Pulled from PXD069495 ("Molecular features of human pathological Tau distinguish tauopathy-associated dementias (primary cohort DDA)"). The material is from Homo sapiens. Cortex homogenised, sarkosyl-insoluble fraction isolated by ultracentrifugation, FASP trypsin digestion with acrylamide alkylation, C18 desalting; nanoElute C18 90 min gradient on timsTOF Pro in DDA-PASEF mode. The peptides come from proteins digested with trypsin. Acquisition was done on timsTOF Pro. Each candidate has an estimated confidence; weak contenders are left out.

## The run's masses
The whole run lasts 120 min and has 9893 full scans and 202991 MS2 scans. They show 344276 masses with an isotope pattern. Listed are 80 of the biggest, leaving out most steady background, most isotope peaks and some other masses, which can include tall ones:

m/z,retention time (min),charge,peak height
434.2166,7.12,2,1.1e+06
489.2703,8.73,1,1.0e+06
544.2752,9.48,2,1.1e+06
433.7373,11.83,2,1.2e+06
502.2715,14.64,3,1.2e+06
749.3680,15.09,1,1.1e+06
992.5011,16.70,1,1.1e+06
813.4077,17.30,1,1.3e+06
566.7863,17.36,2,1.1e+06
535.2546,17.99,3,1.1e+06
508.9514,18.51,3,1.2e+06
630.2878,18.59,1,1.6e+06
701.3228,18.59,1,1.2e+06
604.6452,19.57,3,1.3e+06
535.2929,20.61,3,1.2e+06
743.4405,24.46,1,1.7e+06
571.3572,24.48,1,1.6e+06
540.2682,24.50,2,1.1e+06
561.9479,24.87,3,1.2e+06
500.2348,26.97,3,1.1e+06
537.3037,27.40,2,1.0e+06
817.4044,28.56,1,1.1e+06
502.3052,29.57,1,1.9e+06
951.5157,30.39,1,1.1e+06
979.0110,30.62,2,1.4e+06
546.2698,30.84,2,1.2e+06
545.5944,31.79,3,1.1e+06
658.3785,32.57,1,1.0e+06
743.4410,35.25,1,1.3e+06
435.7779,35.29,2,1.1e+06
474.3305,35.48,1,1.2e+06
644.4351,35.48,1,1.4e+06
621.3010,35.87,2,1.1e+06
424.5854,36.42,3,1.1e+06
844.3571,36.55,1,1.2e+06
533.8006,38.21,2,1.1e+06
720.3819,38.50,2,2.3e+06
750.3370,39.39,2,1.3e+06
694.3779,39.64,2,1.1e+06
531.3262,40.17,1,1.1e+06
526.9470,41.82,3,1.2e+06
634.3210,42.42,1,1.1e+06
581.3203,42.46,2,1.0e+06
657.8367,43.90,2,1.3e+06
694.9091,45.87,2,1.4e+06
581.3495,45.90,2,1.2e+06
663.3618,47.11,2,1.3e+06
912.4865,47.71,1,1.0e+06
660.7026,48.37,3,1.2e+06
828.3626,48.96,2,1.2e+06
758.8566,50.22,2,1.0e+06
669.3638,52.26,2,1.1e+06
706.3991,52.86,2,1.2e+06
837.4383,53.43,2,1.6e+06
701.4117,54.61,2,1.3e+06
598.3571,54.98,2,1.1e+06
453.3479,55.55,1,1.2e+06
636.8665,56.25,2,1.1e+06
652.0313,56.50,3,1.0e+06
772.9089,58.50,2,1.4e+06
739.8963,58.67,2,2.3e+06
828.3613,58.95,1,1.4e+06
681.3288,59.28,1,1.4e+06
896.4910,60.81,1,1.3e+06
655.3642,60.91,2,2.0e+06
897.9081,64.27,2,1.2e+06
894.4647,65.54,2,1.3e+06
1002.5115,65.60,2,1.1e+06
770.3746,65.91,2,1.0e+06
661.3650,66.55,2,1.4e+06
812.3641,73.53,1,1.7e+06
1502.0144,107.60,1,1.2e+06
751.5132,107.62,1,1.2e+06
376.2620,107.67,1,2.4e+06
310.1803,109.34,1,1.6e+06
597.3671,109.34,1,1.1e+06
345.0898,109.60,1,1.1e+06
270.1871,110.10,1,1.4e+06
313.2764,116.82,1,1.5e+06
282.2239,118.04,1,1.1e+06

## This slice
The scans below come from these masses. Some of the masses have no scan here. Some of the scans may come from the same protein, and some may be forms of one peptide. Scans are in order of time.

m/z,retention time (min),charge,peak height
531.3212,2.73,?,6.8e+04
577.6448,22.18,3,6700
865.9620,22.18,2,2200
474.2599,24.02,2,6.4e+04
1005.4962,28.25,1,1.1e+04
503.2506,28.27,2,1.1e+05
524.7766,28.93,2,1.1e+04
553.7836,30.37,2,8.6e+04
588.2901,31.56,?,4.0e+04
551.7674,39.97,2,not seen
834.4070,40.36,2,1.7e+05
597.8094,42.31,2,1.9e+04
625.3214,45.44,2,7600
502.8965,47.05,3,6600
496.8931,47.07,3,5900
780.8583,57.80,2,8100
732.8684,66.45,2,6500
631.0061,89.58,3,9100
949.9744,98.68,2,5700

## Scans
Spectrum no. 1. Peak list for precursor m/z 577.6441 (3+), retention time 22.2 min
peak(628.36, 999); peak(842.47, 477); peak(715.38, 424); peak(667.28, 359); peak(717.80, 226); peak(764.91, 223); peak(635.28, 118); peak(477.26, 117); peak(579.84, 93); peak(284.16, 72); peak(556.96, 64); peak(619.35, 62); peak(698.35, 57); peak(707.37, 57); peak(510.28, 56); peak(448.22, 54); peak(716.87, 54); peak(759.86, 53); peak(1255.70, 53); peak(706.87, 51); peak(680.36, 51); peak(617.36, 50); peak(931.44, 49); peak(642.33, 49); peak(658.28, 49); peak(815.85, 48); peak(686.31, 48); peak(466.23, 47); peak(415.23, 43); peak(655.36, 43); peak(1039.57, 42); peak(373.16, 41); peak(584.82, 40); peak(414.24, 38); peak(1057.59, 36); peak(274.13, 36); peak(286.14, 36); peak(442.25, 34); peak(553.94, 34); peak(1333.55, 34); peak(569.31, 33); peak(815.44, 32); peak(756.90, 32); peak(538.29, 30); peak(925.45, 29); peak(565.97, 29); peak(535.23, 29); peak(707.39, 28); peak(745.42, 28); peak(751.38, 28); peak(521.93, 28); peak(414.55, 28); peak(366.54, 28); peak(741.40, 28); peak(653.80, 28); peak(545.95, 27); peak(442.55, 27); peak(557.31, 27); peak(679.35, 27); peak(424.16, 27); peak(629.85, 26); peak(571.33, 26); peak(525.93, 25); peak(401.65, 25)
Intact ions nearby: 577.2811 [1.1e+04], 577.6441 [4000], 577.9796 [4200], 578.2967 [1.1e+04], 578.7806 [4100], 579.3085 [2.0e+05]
Proposed peptides:
  TTVC[+71.0371]PTSKPQTQGLAK | 99%
Peak identities:
617.36 y(6)
745.42 y(7)
842.47 y(8)
1057.59 y(10)
579.84 y(11)++
1255.70 y(12)
628.36 y(12)++
715.38 y(13)++
764.91 y(14)++
510.28 y(14)+++
815.44 y(15)++
619.35 y(12)-H2O++
706.87 y(13)-NH3++
284.16 b(3)-H2O
286.14 internal PTS
373.16 internal C[+71.0371]PT
414.24 internal PTSK
707.37 y(13)-NH3++ iso1

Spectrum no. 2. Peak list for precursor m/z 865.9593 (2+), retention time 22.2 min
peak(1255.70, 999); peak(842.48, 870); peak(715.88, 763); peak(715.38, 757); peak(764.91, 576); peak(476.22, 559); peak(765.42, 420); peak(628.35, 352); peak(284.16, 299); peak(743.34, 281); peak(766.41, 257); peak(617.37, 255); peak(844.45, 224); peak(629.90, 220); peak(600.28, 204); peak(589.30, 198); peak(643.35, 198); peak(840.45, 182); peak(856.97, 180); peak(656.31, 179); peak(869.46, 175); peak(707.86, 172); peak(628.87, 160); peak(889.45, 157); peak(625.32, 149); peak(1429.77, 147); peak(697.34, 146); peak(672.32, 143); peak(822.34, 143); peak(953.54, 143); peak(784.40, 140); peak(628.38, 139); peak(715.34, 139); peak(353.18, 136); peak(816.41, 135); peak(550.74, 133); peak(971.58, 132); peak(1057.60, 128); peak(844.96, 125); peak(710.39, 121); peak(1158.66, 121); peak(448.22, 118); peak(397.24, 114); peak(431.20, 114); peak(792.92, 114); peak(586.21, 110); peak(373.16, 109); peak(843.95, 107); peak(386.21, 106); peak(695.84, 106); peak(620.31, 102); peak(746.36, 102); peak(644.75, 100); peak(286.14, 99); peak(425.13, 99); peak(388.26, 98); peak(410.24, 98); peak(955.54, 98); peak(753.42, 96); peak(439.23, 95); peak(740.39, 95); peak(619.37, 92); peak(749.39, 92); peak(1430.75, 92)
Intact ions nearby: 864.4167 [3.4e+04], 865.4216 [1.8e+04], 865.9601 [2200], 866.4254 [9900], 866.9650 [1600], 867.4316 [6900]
Same neutral mass as scan 1, in a different charge state and at about the same time. The peaks in common include scan 1's y(6), y(8), y(10), y(12), y(12)++, y(13)++ and y(14)++.
Proposed peptides:
  TTVC[+71.0371]PTSKPQTQGLAK | 99%
Peak identities:
617.37 y(6)
842.48 y(8)
1057.60 y(10)
1158.66 y(11)
1255.70 y(12)
628.35 y(12)++
1429.77 y(13)
715.38 y(13)++
764.91 y(14)++
476.22 b(4)
889.45 b(8)
672.32 b(12)++
792.92 b(15)++
953.54 y(9)-NH3
284.16 b(3)-H2O
656.31 b(6)-H2O
743.34 b(7)-H2O
784.40 b(15)-NH3++
856.97 precursor-H2O++
286.14 internal PTS
373.16 internal C[+71.0371]PT
715.88 y(13)++ iso1

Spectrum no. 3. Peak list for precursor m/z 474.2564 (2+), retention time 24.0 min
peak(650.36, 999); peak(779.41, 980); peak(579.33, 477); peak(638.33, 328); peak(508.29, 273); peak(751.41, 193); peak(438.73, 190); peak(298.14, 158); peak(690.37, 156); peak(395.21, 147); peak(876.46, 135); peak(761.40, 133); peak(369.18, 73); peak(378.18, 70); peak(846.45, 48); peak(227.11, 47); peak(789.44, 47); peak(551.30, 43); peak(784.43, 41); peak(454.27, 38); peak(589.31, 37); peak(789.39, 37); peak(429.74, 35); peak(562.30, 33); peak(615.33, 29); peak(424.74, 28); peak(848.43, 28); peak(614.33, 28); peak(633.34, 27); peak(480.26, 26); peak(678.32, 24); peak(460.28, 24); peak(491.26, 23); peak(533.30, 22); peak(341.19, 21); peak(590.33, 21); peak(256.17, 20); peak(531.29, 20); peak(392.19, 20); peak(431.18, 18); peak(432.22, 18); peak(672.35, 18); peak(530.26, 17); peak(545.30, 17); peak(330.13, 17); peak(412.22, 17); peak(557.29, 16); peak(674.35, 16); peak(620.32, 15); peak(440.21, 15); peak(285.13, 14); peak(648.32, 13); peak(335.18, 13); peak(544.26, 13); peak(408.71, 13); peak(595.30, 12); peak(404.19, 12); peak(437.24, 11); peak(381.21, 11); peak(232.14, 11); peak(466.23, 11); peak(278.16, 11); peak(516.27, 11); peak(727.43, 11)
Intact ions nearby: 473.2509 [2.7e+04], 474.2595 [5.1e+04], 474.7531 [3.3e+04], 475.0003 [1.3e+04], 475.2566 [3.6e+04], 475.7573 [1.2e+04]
Proposed peptides:
  APEAALYGR | 99%
Peak identities:
232.14 y(2)
395.21 y(3)
508.29 y(4)
579.33 y(5)
650.36 y(6)
779.41 y(7)
876.46 y(8)
438.73 y(8)++
298.14 b(3)
369.18 b(4)
440.21 b(5)
378.18 y(3)-NH3
491.26 y(4)-NH3
562.30 y(5)-NH3
633.34 y(6)-NH3
761.40 y(7)-H2O
341.19 a(4)
412.22 a(5)
227.11 internal PE

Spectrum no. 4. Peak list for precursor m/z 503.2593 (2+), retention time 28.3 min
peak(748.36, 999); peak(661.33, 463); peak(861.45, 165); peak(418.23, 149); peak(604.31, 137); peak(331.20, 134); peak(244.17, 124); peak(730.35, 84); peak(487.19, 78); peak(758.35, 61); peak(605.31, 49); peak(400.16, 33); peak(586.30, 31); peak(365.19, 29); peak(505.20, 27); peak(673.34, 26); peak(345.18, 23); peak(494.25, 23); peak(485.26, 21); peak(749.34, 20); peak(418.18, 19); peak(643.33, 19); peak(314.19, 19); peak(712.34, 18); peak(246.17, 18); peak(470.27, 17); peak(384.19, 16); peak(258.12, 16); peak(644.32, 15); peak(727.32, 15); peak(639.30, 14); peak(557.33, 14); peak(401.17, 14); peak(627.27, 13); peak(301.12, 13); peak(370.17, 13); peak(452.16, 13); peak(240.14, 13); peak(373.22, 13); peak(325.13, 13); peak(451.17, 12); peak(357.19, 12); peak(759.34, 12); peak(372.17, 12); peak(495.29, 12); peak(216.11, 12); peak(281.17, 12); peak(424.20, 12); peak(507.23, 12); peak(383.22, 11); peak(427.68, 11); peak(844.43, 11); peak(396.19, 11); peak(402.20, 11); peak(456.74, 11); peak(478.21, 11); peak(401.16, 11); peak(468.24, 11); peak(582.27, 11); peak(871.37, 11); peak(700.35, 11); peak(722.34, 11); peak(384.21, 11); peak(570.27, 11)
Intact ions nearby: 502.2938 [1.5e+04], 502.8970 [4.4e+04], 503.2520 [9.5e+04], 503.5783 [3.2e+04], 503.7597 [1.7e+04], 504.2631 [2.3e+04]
Proposed peptides:
  GSLSGWSSPK | 99%
Peak identities:
244.17 y(2)
331.20 y(3)
418.23 y(4)
604.31 y(5)
661.33 y(6)
748.36 y(7)
861.45 y(8)
345.18 b(4)
402.20 b(5)
586.30 y(5)-H2O
643.33 y(6)-H2O
644.32 y(6)-NH3
730.35 y(7)-H2O
844.43 y(8)-NH3
240.14 b(3)-H2O
384.19 b(5)-H2O
570.27 b(6)-H2O
494.25 precursor-H2O++

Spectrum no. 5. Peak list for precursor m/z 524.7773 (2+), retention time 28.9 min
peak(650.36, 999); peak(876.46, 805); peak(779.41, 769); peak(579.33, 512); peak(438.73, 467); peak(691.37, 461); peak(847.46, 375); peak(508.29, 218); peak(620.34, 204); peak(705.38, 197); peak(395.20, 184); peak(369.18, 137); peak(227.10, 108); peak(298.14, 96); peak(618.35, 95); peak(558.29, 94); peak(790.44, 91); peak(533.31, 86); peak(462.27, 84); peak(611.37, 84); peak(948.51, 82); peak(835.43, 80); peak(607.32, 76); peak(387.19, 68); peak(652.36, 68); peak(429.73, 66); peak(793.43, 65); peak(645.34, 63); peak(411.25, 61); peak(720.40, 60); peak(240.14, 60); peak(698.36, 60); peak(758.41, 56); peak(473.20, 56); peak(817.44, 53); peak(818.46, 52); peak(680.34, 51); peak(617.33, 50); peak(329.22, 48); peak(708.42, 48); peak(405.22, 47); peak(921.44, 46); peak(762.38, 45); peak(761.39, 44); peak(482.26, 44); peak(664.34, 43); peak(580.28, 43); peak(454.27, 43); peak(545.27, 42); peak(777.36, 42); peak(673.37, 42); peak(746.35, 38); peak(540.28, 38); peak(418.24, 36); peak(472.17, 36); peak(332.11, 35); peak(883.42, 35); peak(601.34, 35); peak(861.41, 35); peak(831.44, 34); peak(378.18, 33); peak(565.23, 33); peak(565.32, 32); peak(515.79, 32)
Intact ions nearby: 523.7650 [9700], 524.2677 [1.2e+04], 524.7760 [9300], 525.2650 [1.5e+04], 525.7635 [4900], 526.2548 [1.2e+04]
Against scan 3, this peptide measures about 101.04 Da heavier. The peaks in common include scan 3's y(3), y(4), y(5), y(6), y(7), y(8) and y(8)++.
Proposed peptides:
  TAPEAALYGR | 99%
Peak identities:
395.20 y(3)
508.29 y(4)
579.33 y(5)
650.36 y(6)
779.41 y(7)
876.46 y(8)
438.73 y(8)++
378.18 y(3)-NH3
762.38 y(7)-NH3
429.73 y(8)-H2O++
227.10 internal PE
298.14 internal APE
369.18 internal APEA
405.22 internal ALYG
482.26 internal PEAAL

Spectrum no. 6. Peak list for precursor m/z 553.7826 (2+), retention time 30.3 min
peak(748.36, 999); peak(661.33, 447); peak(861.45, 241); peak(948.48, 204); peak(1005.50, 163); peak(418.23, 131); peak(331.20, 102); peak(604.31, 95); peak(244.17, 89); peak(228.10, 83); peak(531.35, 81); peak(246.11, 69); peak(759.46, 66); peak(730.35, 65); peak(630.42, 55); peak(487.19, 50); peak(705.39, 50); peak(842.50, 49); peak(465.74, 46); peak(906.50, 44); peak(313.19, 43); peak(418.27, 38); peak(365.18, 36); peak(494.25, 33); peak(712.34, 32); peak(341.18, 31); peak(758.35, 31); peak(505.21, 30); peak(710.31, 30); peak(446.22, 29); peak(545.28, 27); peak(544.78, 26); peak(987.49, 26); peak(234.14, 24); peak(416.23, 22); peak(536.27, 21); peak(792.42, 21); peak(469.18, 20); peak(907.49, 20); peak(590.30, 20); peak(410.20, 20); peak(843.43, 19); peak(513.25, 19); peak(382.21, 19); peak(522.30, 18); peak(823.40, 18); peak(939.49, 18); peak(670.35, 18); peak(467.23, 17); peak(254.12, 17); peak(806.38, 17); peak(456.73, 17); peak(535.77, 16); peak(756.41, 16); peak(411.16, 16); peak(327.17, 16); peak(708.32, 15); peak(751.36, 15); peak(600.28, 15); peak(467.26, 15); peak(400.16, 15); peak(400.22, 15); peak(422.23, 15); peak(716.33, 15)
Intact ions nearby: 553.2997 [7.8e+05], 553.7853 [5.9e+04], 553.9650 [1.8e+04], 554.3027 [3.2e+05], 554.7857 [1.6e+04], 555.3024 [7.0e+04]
Against scan 4, the neutral mass is about 101.05 Da heavier. The peaks in common include that scan's y(2), y(3), y(4), y(5), y(6), y(7) and y(8). Moved by the same mass: that scan's b(4) to 446.22 (b(5) here).
Proposed peptides:
  TGSLSGWSSPK | 99%
Peak identities:
244.17 y(2)
331.20 y(3)
418.23 y(4)
604.31 y(5)
661.33 y(6)
748.36 y(7)
861.45 y(8)
948.48 y(9)
1005.50 y(10)
246.11 b(3)
446.22 b(5)
313.19 y(3)-H2O
400.22 y(4)-H2O
730.35 y(7)-H2O
843.43 y(8)-H2O
422.23 y(8)-H2O++
465.74 y(9)-H2O++
987.49 y(10)-H2O
494.25 y(10)-H2O++
228.10 b(3)-H2O
341.18 b(4)-H2O
758.35 b(8)-H2O
544.78 precursor-H2O++
545.28 precursor-H2O++ iso1

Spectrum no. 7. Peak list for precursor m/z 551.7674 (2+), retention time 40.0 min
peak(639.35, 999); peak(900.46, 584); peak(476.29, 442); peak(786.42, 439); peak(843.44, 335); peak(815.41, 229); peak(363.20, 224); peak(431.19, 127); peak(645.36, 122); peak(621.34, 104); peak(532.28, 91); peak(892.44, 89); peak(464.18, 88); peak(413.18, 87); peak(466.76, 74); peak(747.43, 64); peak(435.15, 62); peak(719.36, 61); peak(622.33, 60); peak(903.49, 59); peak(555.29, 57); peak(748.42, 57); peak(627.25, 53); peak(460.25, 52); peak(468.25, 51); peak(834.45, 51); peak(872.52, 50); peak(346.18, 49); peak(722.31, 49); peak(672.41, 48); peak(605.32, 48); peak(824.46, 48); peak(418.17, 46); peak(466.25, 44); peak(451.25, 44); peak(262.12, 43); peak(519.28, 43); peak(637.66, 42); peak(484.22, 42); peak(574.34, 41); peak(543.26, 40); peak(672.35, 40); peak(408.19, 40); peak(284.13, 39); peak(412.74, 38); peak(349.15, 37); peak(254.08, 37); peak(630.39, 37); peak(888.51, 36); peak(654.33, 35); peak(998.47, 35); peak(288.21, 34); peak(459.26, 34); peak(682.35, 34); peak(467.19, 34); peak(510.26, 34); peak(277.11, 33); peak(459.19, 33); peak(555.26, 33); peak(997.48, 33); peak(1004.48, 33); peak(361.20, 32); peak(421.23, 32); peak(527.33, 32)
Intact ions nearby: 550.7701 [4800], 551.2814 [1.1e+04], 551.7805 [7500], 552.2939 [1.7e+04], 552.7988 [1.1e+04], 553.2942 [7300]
Proposed peptides:
  DSGGFYITSR | 99%
Peak identities:
363.20 y(3)
476.29 y(4)
639.35 y(5)
786.42 y(6)
843.44 y(7)
900.46 y(8)
464.18 b(5)
627.25 b(6)
346.18 y(3)-NH3
459.26 y(4)-NH3
621.34 y(5)-H2O
622.33 y(5)-NH3
722.31 b(7)-H2O
349.15 internal SGGF

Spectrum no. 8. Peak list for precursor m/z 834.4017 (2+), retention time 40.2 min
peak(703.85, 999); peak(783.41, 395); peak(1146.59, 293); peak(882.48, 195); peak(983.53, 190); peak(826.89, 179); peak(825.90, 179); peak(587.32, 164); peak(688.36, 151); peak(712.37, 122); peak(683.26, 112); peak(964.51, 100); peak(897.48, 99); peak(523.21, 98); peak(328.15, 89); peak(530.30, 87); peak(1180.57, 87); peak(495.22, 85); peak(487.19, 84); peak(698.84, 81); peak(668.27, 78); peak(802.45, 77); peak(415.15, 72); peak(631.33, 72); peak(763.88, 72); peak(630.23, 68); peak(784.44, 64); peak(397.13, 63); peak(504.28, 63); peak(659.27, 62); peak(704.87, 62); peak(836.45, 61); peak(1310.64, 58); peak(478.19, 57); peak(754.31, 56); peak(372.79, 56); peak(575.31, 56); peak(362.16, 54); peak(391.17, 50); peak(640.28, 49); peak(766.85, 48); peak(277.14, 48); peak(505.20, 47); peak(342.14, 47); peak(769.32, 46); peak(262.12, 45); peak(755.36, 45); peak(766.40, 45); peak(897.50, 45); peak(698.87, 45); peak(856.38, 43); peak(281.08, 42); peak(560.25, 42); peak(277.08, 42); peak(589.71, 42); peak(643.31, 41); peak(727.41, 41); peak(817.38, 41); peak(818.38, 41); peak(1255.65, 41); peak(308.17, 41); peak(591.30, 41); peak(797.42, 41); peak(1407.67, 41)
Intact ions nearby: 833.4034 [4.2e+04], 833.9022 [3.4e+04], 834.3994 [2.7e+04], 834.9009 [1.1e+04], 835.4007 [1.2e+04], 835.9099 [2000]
Proposed peptides:
  FNPETDYLTGT[-18.0106]DGKK | 20%
  FNPETDYLTGTD[-18.0106]GKK | 10%
Peak identities (first sequence):
530.30 y(5)
587.32 y(6)
688.36 y(7)
964.51 y(9)
1180.57 y(11)
703.85 y(13)++
262.12 b(2)
342.14 b(3)-NH3
825.90 precursor-NH3++

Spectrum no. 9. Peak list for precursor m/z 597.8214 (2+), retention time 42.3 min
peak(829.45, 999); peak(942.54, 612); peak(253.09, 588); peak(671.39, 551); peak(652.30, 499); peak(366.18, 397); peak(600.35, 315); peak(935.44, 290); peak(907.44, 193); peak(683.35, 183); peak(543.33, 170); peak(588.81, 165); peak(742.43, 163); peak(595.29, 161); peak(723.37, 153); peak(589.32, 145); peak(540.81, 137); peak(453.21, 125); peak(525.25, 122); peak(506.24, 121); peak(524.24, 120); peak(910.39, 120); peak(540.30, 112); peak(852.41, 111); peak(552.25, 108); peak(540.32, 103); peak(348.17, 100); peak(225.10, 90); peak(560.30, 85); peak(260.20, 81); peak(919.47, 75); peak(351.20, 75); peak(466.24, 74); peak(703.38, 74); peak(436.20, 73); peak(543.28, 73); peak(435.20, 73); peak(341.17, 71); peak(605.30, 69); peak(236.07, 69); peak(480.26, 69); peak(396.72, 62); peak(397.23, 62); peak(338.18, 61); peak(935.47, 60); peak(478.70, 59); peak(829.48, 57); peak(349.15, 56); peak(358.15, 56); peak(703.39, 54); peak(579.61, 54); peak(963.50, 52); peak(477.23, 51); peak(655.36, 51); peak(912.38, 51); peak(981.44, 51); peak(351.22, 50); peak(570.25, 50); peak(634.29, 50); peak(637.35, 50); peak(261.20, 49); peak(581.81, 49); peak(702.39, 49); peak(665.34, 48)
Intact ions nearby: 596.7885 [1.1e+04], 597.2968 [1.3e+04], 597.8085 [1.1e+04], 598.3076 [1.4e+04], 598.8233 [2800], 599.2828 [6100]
Proposed peptides:
  DHISAAGPWLK | 99%
Peak identities:
260.20 y(2)
543.33 y(4)
600.35 y(5)
671.39 y(6)
742.43 y(7)
829.45 y(8)
942.54 y(9)
540.30 y(10)++
253.09 b(2)
366.18 b(3)
453.21 b(4)
524.24 b(5)
595.29 b(6)
652.30 b(7)
935.44 b(9)
348.17 b(3)-H2O
435.20 b(4)-H2O
506.24 b(5)-H2O
634.29 b(7)-H2O
225.10 a(2)
338.18 a(3)
907.44 a(9)
588.81 precursor-H2O++
540.81 y(10)++ iso1

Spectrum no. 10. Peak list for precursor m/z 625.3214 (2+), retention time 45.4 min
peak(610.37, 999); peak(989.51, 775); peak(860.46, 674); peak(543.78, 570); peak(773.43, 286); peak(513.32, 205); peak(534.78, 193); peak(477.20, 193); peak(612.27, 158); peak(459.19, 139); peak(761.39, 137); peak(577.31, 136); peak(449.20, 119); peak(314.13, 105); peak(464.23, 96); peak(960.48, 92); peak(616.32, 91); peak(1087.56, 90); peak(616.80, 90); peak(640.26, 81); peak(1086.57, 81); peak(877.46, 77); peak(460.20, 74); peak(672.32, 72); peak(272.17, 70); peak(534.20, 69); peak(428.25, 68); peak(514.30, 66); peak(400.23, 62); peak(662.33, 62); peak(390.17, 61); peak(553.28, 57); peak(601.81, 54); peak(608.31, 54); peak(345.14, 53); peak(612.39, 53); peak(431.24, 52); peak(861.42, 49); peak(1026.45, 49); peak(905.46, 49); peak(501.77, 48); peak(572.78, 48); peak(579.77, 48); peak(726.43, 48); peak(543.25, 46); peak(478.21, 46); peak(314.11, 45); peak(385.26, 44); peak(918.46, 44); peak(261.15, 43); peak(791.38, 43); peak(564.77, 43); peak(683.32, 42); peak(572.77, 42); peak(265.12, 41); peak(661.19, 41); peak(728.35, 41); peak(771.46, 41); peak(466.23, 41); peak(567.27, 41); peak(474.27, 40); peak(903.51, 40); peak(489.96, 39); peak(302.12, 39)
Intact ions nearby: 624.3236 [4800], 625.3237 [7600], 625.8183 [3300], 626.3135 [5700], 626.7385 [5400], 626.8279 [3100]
Proposed peptides:
  YPESYPQLPR | 99%
Peak identities:
272.17 y(2)
385.26 y(3)
513.32 y(4)
610.37 y(5)
773.43 y(6)
860.46 y(7)
989.51 y(8)
1086.57 y(9)
543.78 y(9)++
390.17 b(3)
477.20 b(4)
640.26 b(5)
534.78 y(9)-H2O++
459.19 b(4)-H2O
449.20 a(4)
612.27 a(5)
616.32 precursor-H2O++
616.80 precursor-NH3++
314.13 internal PES
1087.56 y(9) iso1

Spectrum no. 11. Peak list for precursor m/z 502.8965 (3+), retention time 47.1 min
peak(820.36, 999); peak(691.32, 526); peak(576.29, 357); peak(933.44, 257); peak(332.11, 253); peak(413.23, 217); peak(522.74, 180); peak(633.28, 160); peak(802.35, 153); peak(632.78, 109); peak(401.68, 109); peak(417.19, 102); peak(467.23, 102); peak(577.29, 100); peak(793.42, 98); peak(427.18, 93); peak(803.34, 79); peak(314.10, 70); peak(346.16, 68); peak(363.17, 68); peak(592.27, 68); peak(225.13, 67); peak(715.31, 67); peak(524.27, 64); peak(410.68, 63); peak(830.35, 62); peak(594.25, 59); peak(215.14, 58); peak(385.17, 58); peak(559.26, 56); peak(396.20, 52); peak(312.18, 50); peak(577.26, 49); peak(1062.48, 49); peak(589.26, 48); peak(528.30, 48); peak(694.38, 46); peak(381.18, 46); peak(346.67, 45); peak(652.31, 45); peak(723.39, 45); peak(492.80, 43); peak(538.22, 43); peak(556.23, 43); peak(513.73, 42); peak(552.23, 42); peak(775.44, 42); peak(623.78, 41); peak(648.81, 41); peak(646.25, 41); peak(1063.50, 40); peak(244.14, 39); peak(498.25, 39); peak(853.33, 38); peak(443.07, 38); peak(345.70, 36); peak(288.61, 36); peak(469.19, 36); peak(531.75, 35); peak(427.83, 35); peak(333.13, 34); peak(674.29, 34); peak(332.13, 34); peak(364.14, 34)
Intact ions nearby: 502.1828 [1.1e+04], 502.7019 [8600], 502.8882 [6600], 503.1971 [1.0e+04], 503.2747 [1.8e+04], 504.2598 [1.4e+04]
Proposed peptides:
  ELSDEIEDYTHR | 99%
Peak identities:
312.18 y(2)
413.23 y(3)
576.29 y(4)
691.32 y(5)
346.16 y(5)++
820.36 y(6)
410.68 y(6)++
933.44 y(7)
467.23 y(7)++
1062.48 y(8)
531.75 y(8)++
589.26 y(9)++
632.78 y(10)++
396.20 y(3)-NH3
559.26 y(4)-NH3
674.29 y(5)-NH3
802.35 y(6)-H2O
803.34 y(6)-NH3
401.68 y(6)-H2O++
522.74 y(8)-H2O++
225.13 b(2)-H2O
427.18 b(4)-H2O
556.23 b(5)-H2O
215.14 a(2)
314.10 internal SDE-H2O
332.11 internal SDE
633.28 y(10)++ iso1

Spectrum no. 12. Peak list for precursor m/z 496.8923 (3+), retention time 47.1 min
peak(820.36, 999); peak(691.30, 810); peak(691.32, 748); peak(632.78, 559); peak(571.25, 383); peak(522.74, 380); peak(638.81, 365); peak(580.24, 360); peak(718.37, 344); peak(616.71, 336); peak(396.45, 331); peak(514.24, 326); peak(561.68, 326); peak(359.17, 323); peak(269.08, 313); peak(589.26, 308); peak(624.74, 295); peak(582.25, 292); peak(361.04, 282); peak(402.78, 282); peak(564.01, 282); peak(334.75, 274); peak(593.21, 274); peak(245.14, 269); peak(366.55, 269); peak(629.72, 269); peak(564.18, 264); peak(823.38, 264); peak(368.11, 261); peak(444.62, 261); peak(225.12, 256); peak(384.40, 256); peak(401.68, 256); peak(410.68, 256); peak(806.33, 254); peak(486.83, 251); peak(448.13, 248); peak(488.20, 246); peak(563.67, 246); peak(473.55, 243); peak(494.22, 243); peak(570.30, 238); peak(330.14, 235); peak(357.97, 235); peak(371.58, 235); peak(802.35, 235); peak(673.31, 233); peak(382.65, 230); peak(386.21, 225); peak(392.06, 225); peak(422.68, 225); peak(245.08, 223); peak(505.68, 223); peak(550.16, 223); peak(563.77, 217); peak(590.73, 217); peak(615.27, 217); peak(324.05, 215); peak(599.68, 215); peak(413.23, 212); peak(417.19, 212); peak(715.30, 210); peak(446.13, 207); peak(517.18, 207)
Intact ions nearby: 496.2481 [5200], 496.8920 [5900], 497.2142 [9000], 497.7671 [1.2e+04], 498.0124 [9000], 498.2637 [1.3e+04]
Proposed peptides:
  [-18.0106]-ELSDEIEDYTHR | 35%
Peak identities:
413.23 y(3)
691.32 y(5)
820.36 y(6)
410.68 y(6)++
589.26 y(9)++
632.78 y(10)++
225.12 b(2)
673.31 y(5)-H2O
802.35 y(6)-H2O
401.68 y(6)-H2O++
522.74 y(8)-H2O++
580.24 y(9)-H2O++

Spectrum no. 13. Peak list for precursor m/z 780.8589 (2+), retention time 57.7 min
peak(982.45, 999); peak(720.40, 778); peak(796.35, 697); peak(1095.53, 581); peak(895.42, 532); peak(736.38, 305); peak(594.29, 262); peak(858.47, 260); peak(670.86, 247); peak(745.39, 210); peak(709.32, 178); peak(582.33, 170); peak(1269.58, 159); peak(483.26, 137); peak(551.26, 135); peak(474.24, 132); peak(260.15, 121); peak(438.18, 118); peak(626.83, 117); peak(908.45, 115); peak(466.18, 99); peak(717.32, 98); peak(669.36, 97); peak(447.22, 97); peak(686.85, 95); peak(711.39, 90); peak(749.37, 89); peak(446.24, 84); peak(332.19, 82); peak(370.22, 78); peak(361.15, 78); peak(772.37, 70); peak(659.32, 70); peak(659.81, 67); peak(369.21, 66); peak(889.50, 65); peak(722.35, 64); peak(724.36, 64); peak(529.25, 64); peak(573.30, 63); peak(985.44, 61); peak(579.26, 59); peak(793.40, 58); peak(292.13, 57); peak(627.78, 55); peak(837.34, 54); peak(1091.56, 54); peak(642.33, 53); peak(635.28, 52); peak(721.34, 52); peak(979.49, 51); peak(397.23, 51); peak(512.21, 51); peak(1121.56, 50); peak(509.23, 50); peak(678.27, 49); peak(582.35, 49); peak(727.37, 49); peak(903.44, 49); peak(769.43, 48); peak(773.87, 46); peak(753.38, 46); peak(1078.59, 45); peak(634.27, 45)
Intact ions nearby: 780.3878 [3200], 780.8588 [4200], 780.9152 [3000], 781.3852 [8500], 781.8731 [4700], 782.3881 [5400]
Proposed peptides:
  GAYC[+71.0371]LSVSDFDNAK | 99%
Peak identities:
332.19 y(3)
447.22 y(4)
594.29 y(5)
709.32 y(6)
796.35 y(7)
895.42 y(8)
982.45 y(9)
1095.53 y(10)
1269.58 y(11)
292.13 b(3)
466.18 b(4)
579.26 b(5)
438.18 a(4)
551.26 a(5)
474.24 internal C[+71.0371]LSV

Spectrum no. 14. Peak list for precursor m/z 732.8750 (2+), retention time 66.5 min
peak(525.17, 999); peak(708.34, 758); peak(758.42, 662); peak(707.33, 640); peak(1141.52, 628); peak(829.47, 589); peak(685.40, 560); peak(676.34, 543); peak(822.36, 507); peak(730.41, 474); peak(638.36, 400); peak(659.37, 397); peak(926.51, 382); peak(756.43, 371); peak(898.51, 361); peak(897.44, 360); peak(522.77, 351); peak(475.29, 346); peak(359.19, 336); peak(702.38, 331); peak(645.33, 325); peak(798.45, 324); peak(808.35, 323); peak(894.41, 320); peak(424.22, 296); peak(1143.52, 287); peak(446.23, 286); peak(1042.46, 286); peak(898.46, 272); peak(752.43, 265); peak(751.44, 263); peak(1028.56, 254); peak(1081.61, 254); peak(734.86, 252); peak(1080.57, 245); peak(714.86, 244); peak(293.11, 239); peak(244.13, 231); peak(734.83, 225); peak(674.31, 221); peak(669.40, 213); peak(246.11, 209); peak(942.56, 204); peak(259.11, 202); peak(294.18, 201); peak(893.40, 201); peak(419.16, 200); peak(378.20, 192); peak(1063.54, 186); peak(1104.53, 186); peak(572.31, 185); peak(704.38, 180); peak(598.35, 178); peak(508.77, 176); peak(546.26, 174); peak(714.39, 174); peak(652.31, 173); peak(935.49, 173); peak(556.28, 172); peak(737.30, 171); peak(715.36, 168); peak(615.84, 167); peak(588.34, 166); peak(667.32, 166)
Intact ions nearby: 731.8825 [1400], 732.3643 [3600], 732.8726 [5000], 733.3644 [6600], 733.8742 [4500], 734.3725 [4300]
Proposed peptides:
  LPLTFADPADYNK | 99%
Peak identities:
424.22 y(3)
707.33 y(6)
822.36 y(7)
893.40 y(8)
1141.52 y(10)
676.34 y(12)++
758.42 b(7)
926.51 b(9)
244.13 y(2)-NH3
667.32 y(12)-H2O++
898.51 a(9)
645.33 internal PLTFAD

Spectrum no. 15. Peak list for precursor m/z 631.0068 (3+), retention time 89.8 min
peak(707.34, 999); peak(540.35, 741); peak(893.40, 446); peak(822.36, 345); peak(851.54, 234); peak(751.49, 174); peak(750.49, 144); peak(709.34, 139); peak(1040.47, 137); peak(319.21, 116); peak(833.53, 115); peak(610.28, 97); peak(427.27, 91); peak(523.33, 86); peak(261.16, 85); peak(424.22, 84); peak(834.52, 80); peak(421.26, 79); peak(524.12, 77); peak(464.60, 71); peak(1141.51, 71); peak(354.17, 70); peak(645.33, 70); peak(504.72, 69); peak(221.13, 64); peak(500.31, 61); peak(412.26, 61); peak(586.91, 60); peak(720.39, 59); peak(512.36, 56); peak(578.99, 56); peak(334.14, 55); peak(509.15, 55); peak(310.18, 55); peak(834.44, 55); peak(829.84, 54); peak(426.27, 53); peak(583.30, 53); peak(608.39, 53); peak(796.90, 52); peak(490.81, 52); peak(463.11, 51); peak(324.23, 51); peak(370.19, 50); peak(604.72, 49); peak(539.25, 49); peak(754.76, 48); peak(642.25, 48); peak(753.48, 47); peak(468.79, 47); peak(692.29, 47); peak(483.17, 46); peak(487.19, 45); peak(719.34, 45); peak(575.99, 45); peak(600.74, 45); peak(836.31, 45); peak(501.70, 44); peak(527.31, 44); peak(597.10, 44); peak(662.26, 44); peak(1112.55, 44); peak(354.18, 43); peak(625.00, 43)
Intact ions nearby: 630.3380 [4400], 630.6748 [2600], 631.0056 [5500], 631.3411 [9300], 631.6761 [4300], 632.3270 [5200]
Relative to scan 14, this peptide measures about 426.26 Da heavier. Recurring here: scan 14's y(3), y(6), y(7), y(8) and y(10).
Proposed peptides:
  KQGLLPLTFADPADYNK | 99%
Peak identities:
261.16 y(2)
424.22 y(3)
539.25 y(4)
610.28 y(5)
707.34 y(6)
354.17 y(6)++
822.36 y(7)
893.40 y(8)
1040.47 y(9)
1141.51 y(10)
427.27 b(4)
540.35 b(5)
319.21 b(6)++
750.49 b(7)
851.54 b(8)
426.27 b(8)++
523.33 b(5)-NH3
833.53 b(8)-H2O
834.52 b(8)-NH3
490.81 b(9)-H2O++
512.36 a(5)
625.00 precursor-H2O+++
324.23 internal LLP
334.14 internal FAD

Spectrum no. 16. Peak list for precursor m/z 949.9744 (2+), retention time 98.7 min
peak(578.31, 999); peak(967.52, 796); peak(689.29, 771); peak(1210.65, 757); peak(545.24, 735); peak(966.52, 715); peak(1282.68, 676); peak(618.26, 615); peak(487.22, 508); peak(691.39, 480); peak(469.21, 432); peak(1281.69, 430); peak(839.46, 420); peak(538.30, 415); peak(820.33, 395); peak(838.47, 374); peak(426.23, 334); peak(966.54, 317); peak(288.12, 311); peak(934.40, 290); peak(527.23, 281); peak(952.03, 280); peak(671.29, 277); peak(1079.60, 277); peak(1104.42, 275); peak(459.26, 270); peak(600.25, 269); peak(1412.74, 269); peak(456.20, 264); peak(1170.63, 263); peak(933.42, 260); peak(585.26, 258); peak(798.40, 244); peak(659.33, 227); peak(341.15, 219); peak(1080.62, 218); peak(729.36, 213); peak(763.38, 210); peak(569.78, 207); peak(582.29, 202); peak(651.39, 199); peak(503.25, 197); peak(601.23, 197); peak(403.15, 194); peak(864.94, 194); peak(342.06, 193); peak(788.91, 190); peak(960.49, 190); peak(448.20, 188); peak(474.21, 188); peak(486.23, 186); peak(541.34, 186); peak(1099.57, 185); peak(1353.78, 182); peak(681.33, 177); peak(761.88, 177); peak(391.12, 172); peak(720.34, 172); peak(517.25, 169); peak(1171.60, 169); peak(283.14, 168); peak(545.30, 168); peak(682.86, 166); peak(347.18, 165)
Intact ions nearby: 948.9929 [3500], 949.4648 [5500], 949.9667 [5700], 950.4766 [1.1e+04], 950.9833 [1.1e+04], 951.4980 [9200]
Proposed peptides:
  DATAQMAMLQFISSGLSK | 99%
Peak identities:
578.31 y(6)
691.39 y(7)
838.47 y(8)
966.52 y(9)
1079.60 y(10)
1210.65 y(11)
1281.69 y(12)
1412.74 y(13)
288.12 b(3)
487.22 b(5)
618.26 b(6)
689.29 b(7)
820.33 b(8)
933.42 b(9)
761.88 y(14)-H2O++
341.15 b(4)-H2O
469.21 b(5)-H2O
600.25 b(6)-H2O
601.23 b(6)-NH3
671.29 b(7)-H2O
967.52 y(9) iso1
1282.68 y(12) iso1

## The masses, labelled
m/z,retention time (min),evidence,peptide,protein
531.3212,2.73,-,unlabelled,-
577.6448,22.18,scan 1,TTVC[+71.0371]PTSKPQTQGLAK,SRC
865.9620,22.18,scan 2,TTVC[+71.0371]PTSKPQTQGLAK,SRC
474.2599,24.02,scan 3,APEAALYGR,SRC (or a close relative)
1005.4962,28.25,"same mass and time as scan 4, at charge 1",GSLSGWSSPK,ACO2
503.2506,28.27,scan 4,GSLSGWSSPK,ACO2
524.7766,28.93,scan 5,TAPEAALYGR,SRC (or a close relative)
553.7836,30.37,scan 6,TGSLSGWSSPK,ACO2
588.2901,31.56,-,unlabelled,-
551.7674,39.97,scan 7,DSGGFYITSR,SRC
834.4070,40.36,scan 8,FNPETDYLTGT[-18.0106]DGKK (only a guess),"ACO2, if the peptide is right"
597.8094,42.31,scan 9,DHISAAGPWLK,ACO2
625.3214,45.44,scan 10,YPESYPQLPR,SCAI
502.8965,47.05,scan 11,ELSDEIEDYTHR,SCAI
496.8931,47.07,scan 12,[-18.0106]-ELSDEIEDYTHR (only a guess),"SCAI, if the peptide is right"
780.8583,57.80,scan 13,GAYC[+71.0371]LSVSDFDNAK,SRC
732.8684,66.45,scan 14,LPLTFADPADYNK,ACO2
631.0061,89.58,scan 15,KQGLLPLTFADPADYNK,ACO2
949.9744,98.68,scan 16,DATAQMAMLQFISSGLSK,ACO2

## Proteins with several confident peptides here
- Scans 1, 2, 3, 5, 7 and 13: 5 peptides of Proto-oncogene tyrosine-protein kinase Src (SRC, P12931). These scans cover residues 185-198, 211-220, 245-260 and 432-441 of its 536 residues. 2 of the peptides could also come from a close relative.
- Scans 4, 6, 9, 14, 15 and 16: 6 peptides of Aconitate hydratase, mitochondrial (ACO2, Q99798). These scans cover residues 100-117, 235-245, 595-605 and 701-717 of its 780 residues. Scan 8 may belong here too.
- Scans 10 and 11: 2 peptides of Protein SCAI (SCAI, Q8N9R8). These scans cover residues 204-215 and 563-572 of its 606 residues. Scan 12 may belong here too.